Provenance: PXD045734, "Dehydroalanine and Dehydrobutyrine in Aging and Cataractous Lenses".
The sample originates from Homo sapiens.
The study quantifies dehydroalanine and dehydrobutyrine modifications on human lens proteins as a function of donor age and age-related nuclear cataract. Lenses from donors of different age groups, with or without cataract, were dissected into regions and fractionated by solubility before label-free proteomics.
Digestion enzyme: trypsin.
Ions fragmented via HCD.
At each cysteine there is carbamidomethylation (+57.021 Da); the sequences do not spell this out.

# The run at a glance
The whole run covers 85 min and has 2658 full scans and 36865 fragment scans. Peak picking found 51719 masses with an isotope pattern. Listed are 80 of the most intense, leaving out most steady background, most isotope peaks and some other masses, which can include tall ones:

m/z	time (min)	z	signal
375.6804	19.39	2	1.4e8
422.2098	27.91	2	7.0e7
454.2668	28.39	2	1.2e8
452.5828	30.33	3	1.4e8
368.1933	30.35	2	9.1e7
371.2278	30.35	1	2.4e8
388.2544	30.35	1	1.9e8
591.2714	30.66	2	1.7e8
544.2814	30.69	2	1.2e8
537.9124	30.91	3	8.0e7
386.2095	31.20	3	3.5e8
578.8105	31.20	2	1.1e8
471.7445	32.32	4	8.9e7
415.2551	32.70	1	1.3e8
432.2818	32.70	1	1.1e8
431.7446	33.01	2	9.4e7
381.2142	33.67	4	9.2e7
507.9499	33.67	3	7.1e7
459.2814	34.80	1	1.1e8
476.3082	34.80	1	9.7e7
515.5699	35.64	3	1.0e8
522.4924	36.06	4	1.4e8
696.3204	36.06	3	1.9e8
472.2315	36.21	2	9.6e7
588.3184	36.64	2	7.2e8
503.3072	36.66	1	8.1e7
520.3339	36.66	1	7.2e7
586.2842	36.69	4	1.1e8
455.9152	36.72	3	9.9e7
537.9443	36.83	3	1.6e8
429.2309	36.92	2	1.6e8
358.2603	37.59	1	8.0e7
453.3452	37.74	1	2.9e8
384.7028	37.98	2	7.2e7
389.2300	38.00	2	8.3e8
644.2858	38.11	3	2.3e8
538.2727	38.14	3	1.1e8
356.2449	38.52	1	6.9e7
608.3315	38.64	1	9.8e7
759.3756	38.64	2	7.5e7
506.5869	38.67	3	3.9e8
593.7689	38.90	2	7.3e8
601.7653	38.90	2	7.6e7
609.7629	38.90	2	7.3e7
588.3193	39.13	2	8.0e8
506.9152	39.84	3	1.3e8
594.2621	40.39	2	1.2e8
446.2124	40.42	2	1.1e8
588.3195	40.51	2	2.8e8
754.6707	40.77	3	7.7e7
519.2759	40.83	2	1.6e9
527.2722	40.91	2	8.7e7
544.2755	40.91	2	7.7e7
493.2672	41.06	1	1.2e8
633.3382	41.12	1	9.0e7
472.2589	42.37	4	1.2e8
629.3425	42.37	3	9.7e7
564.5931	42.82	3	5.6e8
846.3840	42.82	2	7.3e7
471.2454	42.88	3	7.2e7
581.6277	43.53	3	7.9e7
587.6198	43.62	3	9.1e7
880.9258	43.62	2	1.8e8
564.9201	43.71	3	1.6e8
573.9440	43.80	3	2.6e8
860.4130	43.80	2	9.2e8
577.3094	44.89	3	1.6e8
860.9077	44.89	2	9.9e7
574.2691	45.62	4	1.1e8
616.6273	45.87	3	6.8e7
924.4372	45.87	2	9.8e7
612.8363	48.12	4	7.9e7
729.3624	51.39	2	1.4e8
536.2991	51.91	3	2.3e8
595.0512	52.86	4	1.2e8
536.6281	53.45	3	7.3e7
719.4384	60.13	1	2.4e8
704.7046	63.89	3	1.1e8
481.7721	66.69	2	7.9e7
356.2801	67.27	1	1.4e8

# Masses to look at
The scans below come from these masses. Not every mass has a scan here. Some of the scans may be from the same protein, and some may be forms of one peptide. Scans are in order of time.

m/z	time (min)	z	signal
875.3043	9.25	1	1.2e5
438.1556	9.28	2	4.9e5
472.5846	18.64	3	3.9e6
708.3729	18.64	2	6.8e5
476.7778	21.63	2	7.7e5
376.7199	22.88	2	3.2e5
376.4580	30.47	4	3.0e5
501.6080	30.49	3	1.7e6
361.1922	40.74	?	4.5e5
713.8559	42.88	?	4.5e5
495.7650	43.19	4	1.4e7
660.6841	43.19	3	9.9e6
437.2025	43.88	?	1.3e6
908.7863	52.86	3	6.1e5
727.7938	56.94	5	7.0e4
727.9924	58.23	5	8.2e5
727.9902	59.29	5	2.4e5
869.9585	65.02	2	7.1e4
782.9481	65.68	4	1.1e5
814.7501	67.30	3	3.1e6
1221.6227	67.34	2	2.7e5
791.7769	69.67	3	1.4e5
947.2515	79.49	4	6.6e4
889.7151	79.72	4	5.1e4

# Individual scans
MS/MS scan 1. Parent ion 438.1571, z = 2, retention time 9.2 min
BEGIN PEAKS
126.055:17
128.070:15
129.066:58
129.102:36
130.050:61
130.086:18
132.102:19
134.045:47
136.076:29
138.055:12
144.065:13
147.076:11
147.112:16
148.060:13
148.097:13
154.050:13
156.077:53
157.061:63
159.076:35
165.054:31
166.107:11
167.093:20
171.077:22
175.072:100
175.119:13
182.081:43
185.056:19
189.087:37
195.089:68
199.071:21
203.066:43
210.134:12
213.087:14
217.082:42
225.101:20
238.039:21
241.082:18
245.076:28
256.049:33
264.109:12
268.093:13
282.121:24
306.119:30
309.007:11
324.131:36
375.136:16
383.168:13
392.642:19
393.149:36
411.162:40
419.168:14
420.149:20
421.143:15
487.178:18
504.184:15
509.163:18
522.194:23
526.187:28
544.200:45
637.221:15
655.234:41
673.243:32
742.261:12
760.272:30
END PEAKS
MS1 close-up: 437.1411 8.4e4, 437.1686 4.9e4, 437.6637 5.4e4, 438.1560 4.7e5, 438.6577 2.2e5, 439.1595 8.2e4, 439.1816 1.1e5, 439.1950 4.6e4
Sequences that fit:
- DSEGHSED, 0.99
Fragment annotation: y1 = 134.045; a2 = 175.072; b2-H2O = 185.056; b2 = 203.066; y2-H2O = 245.076; int. GHS-H2O = 264.109; int. GHS = 282.121; int. EGH-H2O = 306.119; int. EGH = 324.131; int. SEGH = 411.162; y4 = 487.178; b5 = 526.187; y5 = 544.200; y6-H2O = 655.234; y6 = 673.243; b7 = 742.261; y7 = 760.272

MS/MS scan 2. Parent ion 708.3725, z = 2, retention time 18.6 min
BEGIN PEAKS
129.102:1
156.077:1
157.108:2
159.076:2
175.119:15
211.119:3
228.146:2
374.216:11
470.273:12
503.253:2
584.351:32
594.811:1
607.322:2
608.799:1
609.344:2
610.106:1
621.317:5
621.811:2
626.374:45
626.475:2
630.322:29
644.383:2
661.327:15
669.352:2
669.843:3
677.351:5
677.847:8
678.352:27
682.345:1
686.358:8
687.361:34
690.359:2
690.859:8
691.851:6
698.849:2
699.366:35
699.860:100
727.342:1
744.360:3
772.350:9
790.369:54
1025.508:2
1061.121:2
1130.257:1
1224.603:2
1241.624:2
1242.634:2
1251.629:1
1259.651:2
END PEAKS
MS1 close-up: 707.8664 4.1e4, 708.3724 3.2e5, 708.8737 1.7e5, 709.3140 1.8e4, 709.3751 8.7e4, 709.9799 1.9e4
Sequences that fit:
- ARLERQ[Deamidated]GTEAQR, 0.99
Fragment annotation: y1-H2O = 157.108; int. GT = 159.076; y1 = 175.119; b2-NH3 = 211.119; b2 = 228.146; y3 = 374.216; b4 = 470.273; y4 = 503.253; b5-NH3 = 609.344; b11++ = 621.317; b5 = 626.374; y6 = 661.327; parent-H2O++ = 699.366; parent-NH3++ = 699.860; y7 = 790.369; b9-NH3 = 1025.508; b11-NH3 = 1224.603; b11 = 1241.624; b11 M+1 = 1242.634

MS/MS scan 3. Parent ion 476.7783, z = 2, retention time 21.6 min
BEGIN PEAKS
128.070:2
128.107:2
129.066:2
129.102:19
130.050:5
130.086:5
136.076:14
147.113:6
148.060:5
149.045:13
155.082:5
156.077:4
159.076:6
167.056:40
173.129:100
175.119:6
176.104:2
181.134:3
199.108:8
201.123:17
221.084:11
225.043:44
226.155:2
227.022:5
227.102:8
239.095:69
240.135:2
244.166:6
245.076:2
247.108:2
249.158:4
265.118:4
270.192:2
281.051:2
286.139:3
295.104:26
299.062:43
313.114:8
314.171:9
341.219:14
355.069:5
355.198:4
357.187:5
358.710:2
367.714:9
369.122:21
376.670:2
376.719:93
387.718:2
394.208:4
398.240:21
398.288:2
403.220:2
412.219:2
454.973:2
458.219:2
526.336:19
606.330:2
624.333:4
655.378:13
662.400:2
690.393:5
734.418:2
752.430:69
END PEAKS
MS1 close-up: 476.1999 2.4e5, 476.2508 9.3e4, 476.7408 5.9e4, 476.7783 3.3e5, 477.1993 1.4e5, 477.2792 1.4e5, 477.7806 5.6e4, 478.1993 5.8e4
Sequences that fit:
- SLPEKGPPK, 0.99
Fragment annotation: y1-H2O = 129.102; y1-NH3 = 130.086; y1 = 147.113; int. GP = 155.082; a2 = 173.129; int. PE-CO = 199.108; b2 = 201.123; y2-H2O = 226.155; int. PE = 227.102; y2 = 244.166; y3 = 341.219; b7++ = 355.198; y7-H2O++ = 367.714; y7++ = 376.719; y4 = 398.240; int. PEKG = 412.219; y5 = 526.336; y6 = 655.378; y7-H2O = 734.418; y7 = 752.430

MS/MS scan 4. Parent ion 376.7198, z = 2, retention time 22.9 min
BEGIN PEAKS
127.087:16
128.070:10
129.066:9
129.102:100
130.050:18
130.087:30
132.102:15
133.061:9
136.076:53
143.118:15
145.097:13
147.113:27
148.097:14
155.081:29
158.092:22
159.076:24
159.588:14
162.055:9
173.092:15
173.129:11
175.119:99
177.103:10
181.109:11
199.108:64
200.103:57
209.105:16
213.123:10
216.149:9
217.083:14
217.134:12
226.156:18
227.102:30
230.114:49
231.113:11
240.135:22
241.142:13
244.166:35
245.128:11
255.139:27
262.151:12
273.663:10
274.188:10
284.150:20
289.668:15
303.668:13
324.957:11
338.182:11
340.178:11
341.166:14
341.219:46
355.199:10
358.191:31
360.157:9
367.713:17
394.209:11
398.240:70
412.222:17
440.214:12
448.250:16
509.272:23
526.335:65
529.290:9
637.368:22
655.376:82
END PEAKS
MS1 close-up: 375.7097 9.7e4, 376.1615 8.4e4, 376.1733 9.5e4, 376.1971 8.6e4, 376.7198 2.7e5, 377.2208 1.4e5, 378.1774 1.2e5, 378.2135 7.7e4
Relative to scan 3, the neutral mass is about 200.12 Da lighter. Shared peaks include scan 3's y1, y2, y3, y4, y5 and y6. Shifted by that mass, divided by the ion's charge: scan 3's b7++ to 255.139 (b5++ here).
Sequences that fit:
- PEKGPPK, 0.99
Fragment annotation: y1-H2O = 129.102; y1-NH3 = 130.087; y1 = 147.113; a2 = 199.108; y2-H2O = 226.156; b2 = 227.102; y2 = 244.166; b5++ = 255.139; b6++ = 303.668; y3 = 341.219; b3 = 355.199; parent-H2O++ = 367.713; b4-H2O = 394.209; y4 = 398.240; b4 = 412.222; b5 = 509.272; y5 = 526.335; y6-H2O = 637.368; y6 = 655.376

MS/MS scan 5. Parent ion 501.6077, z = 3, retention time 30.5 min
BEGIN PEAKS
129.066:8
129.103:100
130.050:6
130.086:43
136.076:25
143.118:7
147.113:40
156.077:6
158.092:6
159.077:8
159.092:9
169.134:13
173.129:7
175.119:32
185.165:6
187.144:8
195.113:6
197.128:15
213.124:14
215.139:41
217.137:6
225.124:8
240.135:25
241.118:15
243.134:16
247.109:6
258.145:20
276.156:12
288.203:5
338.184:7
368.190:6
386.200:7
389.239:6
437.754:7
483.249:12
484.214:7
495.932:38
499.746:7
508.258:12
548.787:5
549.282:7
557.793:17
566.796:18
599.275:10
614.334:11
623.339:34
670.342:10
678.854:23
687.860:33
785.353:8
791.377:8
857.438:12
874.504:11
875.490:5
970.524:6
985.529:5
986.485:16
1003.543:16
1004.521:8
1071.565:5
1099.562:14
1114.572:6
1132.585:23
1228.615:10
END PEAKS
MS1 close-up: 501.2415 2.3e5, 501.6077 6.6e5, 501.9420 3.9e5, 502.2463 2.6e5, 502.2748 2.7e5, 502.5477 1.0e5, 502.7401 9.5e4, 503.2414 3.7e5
Sequences that fit:
- KEIEETERVLEK, 0.99
Fragment annotation: y1-H2O = 129.103; y1-NH3 = 130.086; y1 = 147.113; int. EI-CO = 215.139; int. EI-H2O = 225.124; b2-H2O = 240.135; b2-NH3 = 241.118; int. EI = 243.134; b2 = 258.145; y2 = 276.156; y3 = 389.239; y7++ = 437.754; b4-NH3 = 483.249; parent-NH3+++ = 495.932; b8-NH3++ = 499.746; b8++ = 508.258; b9-H2O++ = 548.787; b9-NH3++ = 549.282; b9++ = 557.793; y9++ = 566.796; b10++ = 614.334; y10++ = 623.339; b11-NH3++ = 670.342; b11++ = 678.854; y11++ = 687.860; y7 = 874.504; y8-H2O = 985.529; y8 = 1003.543; b9 = 1114.572; y9 = 1132.585

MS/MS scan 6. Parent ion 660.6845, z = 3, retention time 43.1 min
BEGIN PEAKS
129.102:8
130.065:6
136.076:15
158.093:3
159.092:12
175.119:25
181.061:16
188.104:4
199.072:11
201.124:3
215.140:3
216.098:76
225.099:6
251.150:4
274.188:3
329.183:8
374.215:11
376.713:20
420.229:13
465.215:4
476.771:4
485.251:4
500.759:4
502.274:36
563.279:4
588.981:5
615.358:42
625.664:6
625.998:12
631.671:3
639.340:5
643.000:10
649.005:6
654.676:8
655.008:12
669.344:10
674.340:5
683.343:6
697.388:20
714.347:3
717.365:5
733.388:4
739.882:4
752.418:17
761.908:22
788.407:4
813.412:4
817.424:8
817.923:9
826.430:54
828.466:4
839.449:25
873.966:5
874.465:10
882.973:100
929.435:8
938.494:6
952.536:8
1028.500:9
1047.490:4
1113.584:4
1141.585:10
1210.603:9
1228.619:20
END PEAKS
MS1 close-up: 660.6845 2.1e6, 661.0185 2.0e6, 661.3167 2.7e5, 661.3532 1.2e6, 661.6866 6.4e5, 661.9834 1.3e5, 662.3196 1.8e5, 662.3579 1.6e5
Sequences that fit:
- SQLEEGREVLSHLQAQR, 0.99
Fragment annotation: y1-NH3 = 158.093; y1 = 175.119; a2 = 188.104; b2-NH3 = 199.072; int. LS = 201.124; b2 = 216.098; int. SH = 225.099; int. HL = 251.150; b3 = 329.183; y3 = 374.215; y6++ = 376.713; y7++ = 420.229; y8++ = 476.771; y4-NH3 = 485.251; y4 = 502.274; y15+++ = 588.981; y5 = 615.358; y16+++ = 631.671; parent-H2O+++ = 654.676; parent-NH3+++ = 655.008; b12-H2O++ = 674.340; b12++ = 683.343; y12++ = 697.388; b13++ = 739.882; y6 = 752.418; y13++ = 761.908; y14-H2O++ = 817.424; y14-NH3++ = 817.923; y14++ = 826.430; y7 = 839.449; y15-H2O++ = 873.966; y15-NH3++ = 874.465; y15++ = 882.973; b8 = 929.435; y16-NH3++ = 938.494; y8 = 952.536; b9 = 1028.500; b10 = 1141.585; b11-H2O = 1210.603; b11 = 1228.619

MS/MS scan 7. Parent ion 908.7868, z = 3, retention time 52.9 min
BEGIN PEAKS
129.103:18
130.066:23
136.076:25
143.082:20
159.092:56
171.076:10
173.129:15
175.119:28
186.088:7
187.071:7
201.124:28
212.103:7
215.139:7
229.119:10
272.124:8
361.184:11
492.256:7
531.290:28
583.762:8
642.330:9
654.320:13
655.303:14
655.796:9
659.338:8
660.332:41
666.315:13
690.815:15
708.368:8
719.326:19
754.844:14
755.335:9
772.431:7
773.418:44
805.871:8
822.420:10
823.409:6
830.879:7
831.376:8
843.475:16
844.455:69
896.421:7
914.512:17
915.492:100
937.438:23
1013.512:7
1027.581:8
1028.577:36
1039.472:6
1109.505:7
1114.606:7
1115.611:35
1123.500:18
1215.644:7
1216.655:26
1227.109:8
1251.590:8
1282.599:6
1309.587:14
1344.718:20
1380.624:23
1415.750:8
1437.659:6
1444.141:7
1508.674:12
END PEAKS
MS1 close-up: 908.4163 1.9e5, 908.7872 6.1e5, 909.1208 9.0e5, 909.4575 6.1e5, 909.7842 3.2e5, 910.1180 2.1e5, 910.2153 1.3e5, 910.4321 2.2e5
Sequences that fit:
- AAEPERPADEGWAGATSLAALQ[Deamidated]GLGER, 0.99
Fragment annotation: b2 = 143.082; immonium W = 159.092; int. SL-CO = 173.129; y1 = 175.119; int. AD = 187.071; int. SL = 201.124; b3 = 272.124; y3 = 361.184; y5 = 531.290; b6 = 654.320; y6 = 660.332; b13++ = 690.815; b14++ = 719.326; b15++ = 754.844; y7 = 773.418; b8 = 822.420; y8 = 844.455; b18-H2O++ = 896.421; y9 = 915.492; b9 = 937.438; y10 = 1028.577; y11 = 1115.611; b11 = 1123.500; y12 = 1216.655; y24++ = 1227.109; b12 = 1309.587; y14 = 1344.718; b13 = 1380.624; y15 = 1415.750; b15 = 1508.674

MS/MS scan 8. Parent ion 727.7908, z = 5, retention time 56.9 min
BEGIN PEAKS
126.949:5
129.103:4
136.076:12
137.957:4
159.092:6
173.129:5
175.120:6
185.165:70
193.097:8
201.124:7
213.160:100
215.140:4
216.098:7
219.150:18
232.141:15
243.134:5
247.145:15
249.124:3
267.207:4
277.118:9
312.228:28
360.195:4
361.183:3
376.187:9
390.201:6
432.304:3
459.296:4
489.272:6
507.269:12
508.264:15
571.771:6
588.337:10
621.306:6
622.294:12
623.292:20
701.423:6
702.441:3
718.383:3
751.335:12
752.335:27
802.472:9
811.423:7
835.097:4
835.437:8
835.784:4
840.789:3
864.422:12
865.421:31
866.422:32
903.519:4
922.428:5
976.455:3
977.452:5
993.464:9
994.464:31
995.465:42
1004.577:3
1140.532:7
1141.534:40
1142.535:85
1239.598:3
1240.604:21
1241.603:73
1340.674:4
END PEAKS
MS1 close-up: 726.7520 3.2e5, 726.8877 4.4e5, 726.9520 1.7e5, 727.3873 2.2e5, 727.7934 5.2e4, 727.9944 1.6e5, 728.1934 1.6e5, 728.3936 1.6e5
Sequences that fit:
- SQLEEGREVLSHLQAQRVELQ[Deamidated]AQTTTLEQAIK, 0.10
- SQLEEGREVLSHLQAQRVELQAQ[Deamidated]TTTLEQAIK, 0.10
- SQLEEGREVLSHLQ[Deamidated]AQRVELQAQTTTLEQAIK, 0.05
- SQLEEGREVLSHLQAQ[Deamidated]RVELQAQTTTLEQAIK, 0.05
- something else, 0.70
Fragment annotation under the best match: y1-H2O = 129.103; b2 = 216.098; y4 = 459.296; y5 = 588.337; y6 = 701.423; y7 = 802.472; b21+++ = 811.423; b22+++ = 835.097; b22+++ M+1 = 835.437; y8 = 903.519; y9 = 1004.577

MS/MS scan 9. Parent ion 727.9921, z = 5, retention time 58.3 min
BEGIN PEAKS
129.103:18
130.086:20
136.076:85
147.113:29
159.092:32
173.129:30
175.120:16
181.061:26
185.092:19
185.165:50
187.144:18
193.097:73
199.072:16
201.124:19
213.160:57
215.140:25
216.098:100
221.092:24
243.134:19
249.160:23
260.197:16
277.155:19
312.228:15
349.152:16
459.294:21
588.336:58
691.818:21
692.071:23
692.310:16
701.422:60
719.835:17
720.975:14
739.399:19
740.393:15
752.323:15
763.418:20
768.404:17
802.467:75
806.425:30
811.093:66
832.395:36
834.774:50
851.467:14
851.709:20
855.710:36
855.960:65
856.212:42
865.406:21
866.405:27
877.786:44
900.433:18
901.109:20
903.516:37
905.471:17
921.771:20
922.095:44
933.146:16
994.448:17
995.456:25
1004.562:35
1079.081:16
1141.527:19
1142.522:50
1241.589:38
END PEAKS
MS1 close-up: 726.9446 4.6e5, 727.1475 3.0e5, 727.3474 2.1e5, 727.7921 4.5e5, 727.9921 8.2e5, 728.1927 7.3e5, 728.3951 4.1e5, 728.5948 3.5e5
Sequences that fit:
- SQLEEGREVLSHLQAQRVELQ[Deamidated]AQTTTLEQAIK picked at isotope +1, 0.60
- SQLEEGREVLSHLQAQRVELQAQ[Deamidated]TTTLEQAIK picked at isotope +1, 0.30
- something else, 0.10
Fragment annotation under the best match: y1-H2O = 129.103; y1-NH3 = 130.086; y1 = 147.113; b2-NH3 = 199.072; b2 = 216.098; y2 = 260.197; y4 = 459.294; y5 = 588.336; y6 = 701.422; b20+++ = 768.404; y7 = 802.467; b23+++ = 877.786; y8 = 903.516; y9 = 1004.562; y19++ = 1079.081

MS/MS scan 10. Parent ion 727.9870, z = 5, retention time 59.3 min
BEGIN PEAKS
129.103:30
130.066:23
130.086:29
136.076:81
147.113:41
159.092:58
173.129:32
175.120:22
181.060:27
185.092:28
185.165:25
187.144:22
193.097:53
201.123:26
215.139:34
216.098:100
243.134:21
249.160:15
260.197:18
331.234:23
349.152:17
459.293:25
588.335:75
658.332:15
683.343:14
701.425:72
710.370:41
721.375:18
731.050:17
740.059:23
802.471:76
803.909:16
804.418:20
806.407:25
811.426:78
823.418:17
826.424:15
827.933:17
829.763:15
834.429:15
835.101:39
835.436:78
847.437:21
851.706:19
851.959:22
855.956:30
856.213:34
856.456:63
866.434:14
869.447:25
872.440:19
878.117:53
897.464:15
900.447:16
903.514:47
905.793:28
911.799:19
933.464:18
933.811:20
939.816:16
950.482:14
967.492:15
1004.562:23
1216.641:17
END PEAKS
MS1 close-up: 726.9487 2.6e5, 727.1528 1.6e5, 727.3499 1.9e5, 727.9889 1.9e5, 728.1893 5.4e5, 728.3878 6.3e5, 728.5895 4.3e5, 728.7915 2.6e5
Sequences that fit:
- SQLEEGREVLSHLQAQ[Deamidated]RVELQAQTTTLEQAIK picked at isotope +1, 0.35
- SQLEEGREVLSHLQAQRVELQ[Deamidated]AQ[Deamidated]TTTLEQAIK, 0.20
- SQLEEGREVLSHLQAQ[Deamidated]RVELQAQ[Deamidated]TTTLEQAIK, 0.10
- SQLEEGREVLSHLQAQRVELQAQ[Deamidated]TTTLEQAIK picked at isotope +1, 0.05
- something else, 0.30
Fragment annotation under the best match: y1-H2O = 129.103; y1-NH3 = 130.086; y1 = 147.113; b2 = 216.098; y2 = 260.197; y3 = 331.234; y4 = 459.293; y5 = 588.335; b12++ = 683.343; y6 = 701.425; y7 = 802.471; b14++ = 803.909; b14++ M+1 = 804.418; b21+++ = 811.426; b22+++ = 835.101; b22+++ M+1 = 835.436; y8 = 903.514; y9 = 1004.562; b21++ = 1216.641

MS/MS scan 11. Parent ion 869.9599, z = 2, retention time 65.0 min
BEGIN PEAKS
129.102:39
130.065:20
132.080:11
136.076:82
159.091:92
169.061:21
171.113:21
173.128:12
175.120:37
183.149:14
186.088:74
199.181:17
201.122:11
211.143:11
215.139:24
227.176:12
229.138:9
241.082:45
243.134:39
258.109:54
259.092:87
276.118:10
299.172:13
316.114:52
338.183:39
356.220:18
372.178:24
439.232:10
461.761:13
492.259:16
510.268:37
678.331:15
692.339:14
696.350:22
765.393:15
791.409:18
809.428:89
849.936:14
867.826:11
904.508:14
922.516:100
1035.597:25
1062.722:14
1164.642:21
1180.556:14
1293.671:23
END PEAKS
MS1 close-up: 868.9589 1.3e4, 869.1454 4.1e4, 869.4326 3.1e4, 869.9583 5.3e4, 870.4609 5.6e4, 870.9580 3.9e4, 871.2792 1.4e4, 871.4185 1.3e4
Sequences that fit:
- SIHTAWLILEELGQE, 0.99
Fragment annotation: immonium W = 159.091; int. LG = 171.113; a2 = 173.128; int. GQ = 186.088; int. LI-CO = 199.181; b2 = 201.122; int. LE-CO = 215.139; int. LI = 227.176; int. LE = 243.134; y2-H2O = 258.109; y2-NH3 = 259.092; y2 = 276.118; int. LGQ = 299.172; y3-NH3 = 316.114; b3 = 338.183; int. ILE = 356.220; int. LEE = 372.178; b4 = 439.232; b8++ = 461.761; b5-H2O = 492.259; b5 = 510.268; b6-H2O = 678.331; b6 = 696.350; b7-H2O = 791.409; b7 = 809.428; b8-H2O = 904.508; b8 = 922.516; b9 = 1035.597; b10 = 1164.642; b11 = 1293.671

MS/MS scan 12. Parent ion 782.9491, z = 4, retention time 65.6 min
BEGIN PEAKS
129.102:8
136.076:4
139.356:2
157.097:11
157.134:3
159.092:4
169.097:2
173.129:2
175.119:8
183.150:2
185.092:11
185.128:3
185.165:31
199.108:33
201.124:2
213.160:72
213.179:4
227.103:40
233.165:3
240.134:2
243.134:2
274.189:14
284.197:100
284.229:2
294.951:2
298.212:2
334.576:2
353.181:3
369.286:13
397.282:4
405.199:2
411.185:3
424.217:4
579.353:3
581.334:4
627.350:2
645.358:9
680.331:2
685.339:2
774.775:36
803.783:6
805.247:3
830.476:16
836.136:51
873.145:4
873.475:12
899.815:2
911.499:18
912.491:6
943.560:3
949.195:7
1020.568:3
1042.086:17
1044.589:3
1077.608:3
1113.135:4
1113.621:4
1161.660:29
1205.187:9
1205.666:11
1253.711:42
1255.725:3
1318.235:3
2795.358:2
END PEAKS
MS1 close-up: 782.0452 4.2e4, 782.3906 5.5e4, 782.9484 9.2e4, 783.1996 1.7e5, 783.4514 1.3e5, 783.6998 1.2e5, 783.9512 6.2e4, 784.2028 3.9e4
Sequences that fit:
- VLALPEPSPAAPTLRSELELTLGKLEQ[Deamidated]VR, 0.95
Fragment annotation: int. PS-CO = 157.097; int. LA-CO = 157.134; int. PA = 169.097; y1 = 175.119; int. PS = 185.092; int. LA = 185.128; a2 = 185.165; int. PT = 199.108; b2 = 213.160; int. PE = 227.103; int. PAA = 240.134; int. EL = 243.134; y2 = 274.189; b3 = 284.197; int. LAL = 298.212; int. PSPA = 353.181; a4 = 369.286; b4 = 397.282; int. PEPS = 411.185; int. PSPAA = 424.217; y10++ = 579.353; y5-H2O = 627.350; y5 = 645.358; y21+++ = 774.775; y22+++ = 803.783; y7 = 830.476; y23+++ = 836.136; y25+++ = 911.499; y8 = 943.560; y26+++ = 949.195; y18++ = 1042.086; y19++ = 1077.608; y20++ = 1113.135; y21++ = 1161.660; y22++ = 1205.187; y23++ = 1253.711; y24++ = 1318.235

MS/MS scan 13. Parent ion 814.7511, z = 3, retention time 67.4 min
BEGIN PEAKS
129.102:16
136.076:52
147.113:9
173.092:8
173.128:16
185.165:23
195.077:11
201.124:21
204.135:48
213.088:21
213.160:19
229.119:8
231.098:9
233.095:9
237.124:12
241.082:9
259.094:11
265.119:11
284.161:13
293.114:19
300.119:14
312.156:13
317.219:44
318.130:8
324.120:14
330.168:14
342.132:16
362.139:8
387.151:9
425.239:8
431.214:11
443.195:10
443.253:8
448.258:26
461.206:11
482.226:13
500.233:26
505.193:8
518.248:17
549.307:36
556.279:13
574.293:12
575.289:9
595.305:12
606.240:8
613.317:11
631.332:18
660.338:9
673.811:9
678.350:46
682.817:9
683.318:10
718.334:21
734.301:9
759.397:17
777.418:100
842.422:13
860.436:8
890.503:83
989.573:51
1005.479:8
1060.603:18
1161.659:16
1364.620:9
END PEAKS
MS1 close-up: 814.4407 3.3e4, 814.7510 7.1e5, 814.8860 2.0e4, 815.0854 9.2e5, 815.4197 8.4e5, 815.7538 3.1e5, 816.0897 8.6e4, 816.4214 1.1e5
Sequences that fit:
- ISTESIQTYEETAVIVETMIGK, 0.99
Fragment annotation: y1-H2O = 129.102; immonium Y = 136.076; y1 = 147.113; int. TA = 173.092; a2 = 173.128; int. VI-CO = 185.165; b2 = 201.124; y2 = 204.135; int. TE-H2O = 213.088; int. VI = 213.160; int. VE = 229.119; int. TE = 231.098; int. TM = 233.095; int. TY-CO = 237.124; int. EE-H2O = 241.082; int. EE = 259.094; int. TY = 265.119; b3-H2O = 284.161; int. YE = 293.114; int. STE-H2O = 300.119; int. ESI-H2O = 312.156; y3 = 317.219; int. STE = 318.130; int. ESI = 330.168; int. ETM = 362.139; b4 = 431.214; int. IVET = 443.253; y4 = 448.258; int. VETM = 461.206; b5-H2O = 500.233; b5 = 518.248; y5 = 549.307; b6-H2O = 613.317; b6 = 631.332; y6-H2O = 660.338; y6 = 678.350; b7 = 759.397; y7 = 777.418; y15++ = 842.422; b8 = 860.436; y8 = 890.503; y9 = 989.573; y10 = 1060.603; y11 = 1161.659; b12-H2O = 1364.620

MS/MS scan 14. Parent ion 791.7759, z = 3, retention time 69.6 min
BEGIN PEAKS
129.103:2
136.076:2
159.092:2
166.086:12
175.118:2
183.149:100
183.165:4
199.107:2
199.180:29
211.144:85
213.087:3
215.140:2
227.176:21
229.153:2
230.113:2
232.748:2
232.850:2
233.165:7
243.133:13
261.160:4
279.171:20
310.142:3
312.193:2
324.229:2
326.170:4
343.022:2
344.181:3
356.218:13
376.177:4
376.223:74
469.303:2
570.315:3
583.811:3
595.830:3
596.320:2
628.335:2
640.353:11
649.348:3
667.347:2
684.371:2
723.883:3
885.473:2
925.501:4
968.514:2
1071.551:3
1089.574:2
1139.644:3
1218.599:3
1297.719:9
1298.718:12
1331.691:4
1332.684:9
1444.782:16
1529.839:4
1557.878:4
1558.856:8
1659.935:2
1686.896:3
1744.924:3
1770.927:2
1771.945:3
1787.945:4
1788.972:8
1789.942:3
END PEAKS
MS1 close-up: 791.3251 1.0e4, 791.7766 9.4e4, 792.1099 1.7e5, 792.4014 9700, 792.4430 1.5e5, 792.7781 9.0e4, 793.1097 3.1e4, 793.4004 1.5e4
Sequences that fit:
- IIEIEGNRLTSAFIETPIPLF, 0.99
Fragment annotation: y1 = 166.086; int. PI-CO = 183.149; int. TP = 199.107; a2 = 199.180; int. PI = 211.144; int. LT = 215.140; b2 = 227.176; int. IE = 243.133; y2-H2O = 261.160; y2 = 279.171; int. TPI = 312.193; int. IPL = 324.229; int. IET-H2O = 326.170; int. IET = 344.181; b3 = 356.218; y3 = 376.223; b4 = 469.303; b12-H2O++ = 640.353; b16-H2O++ = 885.473; b8 = 925.501; b10 = 1139.644; b12 = 1297.719; b12 M+1 = 1298.718; b13 = 1444.782; b14 = 1557.878; b15 = 1686.896; b16-NH3 = 1770.927; b16-NH3 M+1 = 1771.945; b16 = 1787.945

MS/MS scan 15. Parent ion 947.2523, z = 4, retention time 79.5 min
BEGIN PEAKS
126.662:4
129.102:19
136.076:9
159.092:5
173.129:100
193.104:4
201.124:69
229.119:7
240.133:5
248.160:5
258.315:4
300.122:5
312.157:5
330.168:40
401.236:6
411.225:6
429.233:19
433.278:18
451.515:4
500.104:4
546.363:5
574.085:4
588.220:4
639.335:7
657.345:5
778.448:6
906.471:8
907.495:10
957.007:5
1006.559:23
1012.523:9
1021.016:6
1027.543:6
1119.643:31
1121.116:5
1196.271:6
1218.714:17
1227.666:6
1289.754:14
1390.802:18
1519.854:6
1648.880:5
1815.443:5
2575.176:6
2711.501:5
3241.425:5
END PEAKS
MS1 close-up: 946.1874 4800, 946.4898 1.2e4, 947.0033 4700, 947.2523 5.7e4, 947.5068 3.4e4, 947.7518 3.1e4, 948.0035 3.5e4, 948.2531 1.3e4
Sequences that fit:
- TVEVVESIEKISTESIQTYEETAVIVETMIGKTK picked at isotope +1, 0.95
Fragment annotation: y1-H2O = 129.102; immonium Y = 136.076; a2 = 173.129; b2 = 201.124; int. VE = 229.119; y2 = 248.160; b3-H2O = 312.157; b3 = 330.168; a4 = 401.236; b4-H2O = 411.225; b4 = 429.233; y4 = 433.278; y5 = 546.363; b6-H2O = 639.335; b6 = 657.345; y7 = 778.448; y16++ = 906.471; y8 = 907.495; y17++ = 957.007; y9 = 1006.559; y18-NH3++ = 1012.523; y18++ = 1021.016; y10 = 1119.643; y11 = 1218.714; b11 = 1227.666; y12 = 1289.754; y13 = 1390.802; y14 = 1519.854; y15 = 1648.880

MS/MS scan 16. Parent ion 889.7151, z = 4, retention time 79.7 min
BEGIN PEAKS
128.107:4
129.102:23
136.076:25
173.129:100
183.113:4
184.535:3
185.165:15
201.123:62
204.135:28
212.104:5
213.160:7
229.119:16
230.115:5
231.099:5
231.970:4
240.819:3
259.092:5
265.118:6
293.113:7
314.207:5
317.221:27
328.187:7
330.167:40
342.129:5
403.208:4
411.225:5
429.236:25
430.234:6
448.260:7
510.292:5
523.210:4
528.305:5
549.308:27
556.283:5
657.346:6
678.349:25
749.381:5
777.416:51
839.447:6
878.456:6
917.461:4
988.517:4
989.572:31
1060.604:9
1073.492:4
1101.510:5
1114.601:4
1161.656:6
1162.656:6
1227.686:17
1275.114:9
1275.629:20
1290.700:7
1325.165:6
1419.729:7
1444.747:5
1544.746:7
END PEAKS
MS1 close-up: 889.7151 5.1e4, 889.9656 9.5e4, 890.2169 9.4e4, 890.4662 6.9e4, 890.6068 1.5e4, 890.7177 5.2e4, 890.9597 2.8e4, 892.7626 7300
Relative to scan 13, the neutral mass is about 1113.60 Da heavier. Shared peaks include that scan's y3, y4, y5, y6, y7, y9, y10 and y11.
Sequences that fit:
- TVEVVESIEKISTESIQTYEETAVIVETMIGK, 0.99
Fragment annotation: y1-H2O = 129.102; immonium Y = 136.076; a2 = 173.129; b2-H2O = 183.113; int. VI-CO = 185.165; b2 = 201.123; y2 = 204.135; int. QT-H2O = 212.104; int. VI = 213.160; int. VE = 229.119; int. QT = 230.115; int. TE = 231.099; int. EE = 259.092; int. TY = 265.118; int. YE = 293.113; y3 = 317.221; int. VEV = 328.187; b3 = 330.167; b4-H2O = 411.225; b4 = 429.236; int. SIQT = 430.234; y4 = 448.260; b5-H2O = 510.292; b5 = 528.305; y5 = 549.308; b6 = 657.346; y6 = 678.349; y7 = 777.416; b8-H2O = 839.447; y9 = 989.572; y10 = 1060.604; b10 = 1114.601; y11 = 1161.656; y11 M+1 = 1162.656; b11 = 1227.686; b23-NH3++ = 1275.629; y12 = 1290.700; b24-NH3++ = 1325.165

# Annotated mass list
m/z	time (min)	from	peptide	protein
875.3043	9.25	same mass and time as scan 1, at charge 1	DSEGHSED	FLG, a contaminant
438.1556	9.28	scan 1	DSEGHSED	FLG, a contaminant
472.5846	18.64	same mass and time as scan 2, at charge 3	ARLERQ[Deamidated]GTEAQR	BFSP1
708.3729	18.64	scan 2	ARLERQ[Deamidated]GTEAQR	BFSP1
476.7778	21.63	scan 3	SLPEKGPPK	BFSP1
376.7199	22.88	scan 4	PEKGPPK	BFSP1
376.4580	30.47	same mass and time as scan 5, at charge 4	KEIEETERVLEK	BFSP1
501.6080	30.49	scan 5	KEIEETERVLEK	BFSP1
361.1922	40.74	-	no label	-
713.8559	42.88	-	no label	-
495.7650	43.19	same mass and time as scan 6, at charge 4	SQLEEGREVLSHLQAQR	BFSP1
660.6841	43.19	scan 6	SQLEEGREVLSHLQAQR	BFSP1
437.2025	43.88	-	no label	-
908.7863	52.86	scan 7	AAEPERPADEGWAGATSLAALQ[Deamidated]GLGER	BFSP1
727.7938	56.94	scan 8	SQLEEGREVLSHLQAQRVELQ[Deamidated]AQTTTLEQAIK (only a guess)	BFSP1, if the peptide is right
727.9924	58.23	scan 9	SQLEEGREVLSHLQAQRVELQ[Deamidated]AQTTTLEQAIK picked at isotope +1 (uncertain)	BFSP1
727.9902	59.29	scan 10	SQLEEGREVLSHLQAQ[Deamidated]RVELQAQTTTLEQAIK picked at isotope +1 (only a guess)	BFSP1, if the peptide is right
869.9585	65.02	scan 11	SIHTAWLILEELGQE	BPGM
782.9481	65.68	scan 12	VLALPEPSPAAPTLRSELELTLGKLEQ[Deamidated]VR	PLEC
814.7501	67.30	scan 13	ISTESIQTYEETAVIVETMIGK	BFSP1
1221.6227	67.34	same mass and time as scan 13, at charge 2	ISTESIQTYEETAVIVETMIGK	BFSP1
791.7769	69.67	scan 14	IIEIEGNRLTSAFIETPIPLF	BFSP1
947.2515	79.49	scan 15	TVEVVESIEKISTESIQTYEETAVIVETMIGKTK picked at isotope +1	BFSP1
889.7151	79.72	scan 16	TVEVVESIEKISTESIQTYEETAVIVETMIGK	BFSP1

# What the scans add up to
- Scans 2, 3, 4, 5, 6, 7, 9, 13, 14, 15 and 16: 11 peptides of Filensin (BFSP1, Q12934). These scans cover residues 24-50, 107-118, 223-254, 276-287, 312-332, 607-615 and 621-654 of its 665 residues. Scans 8 and 10 may belong here too.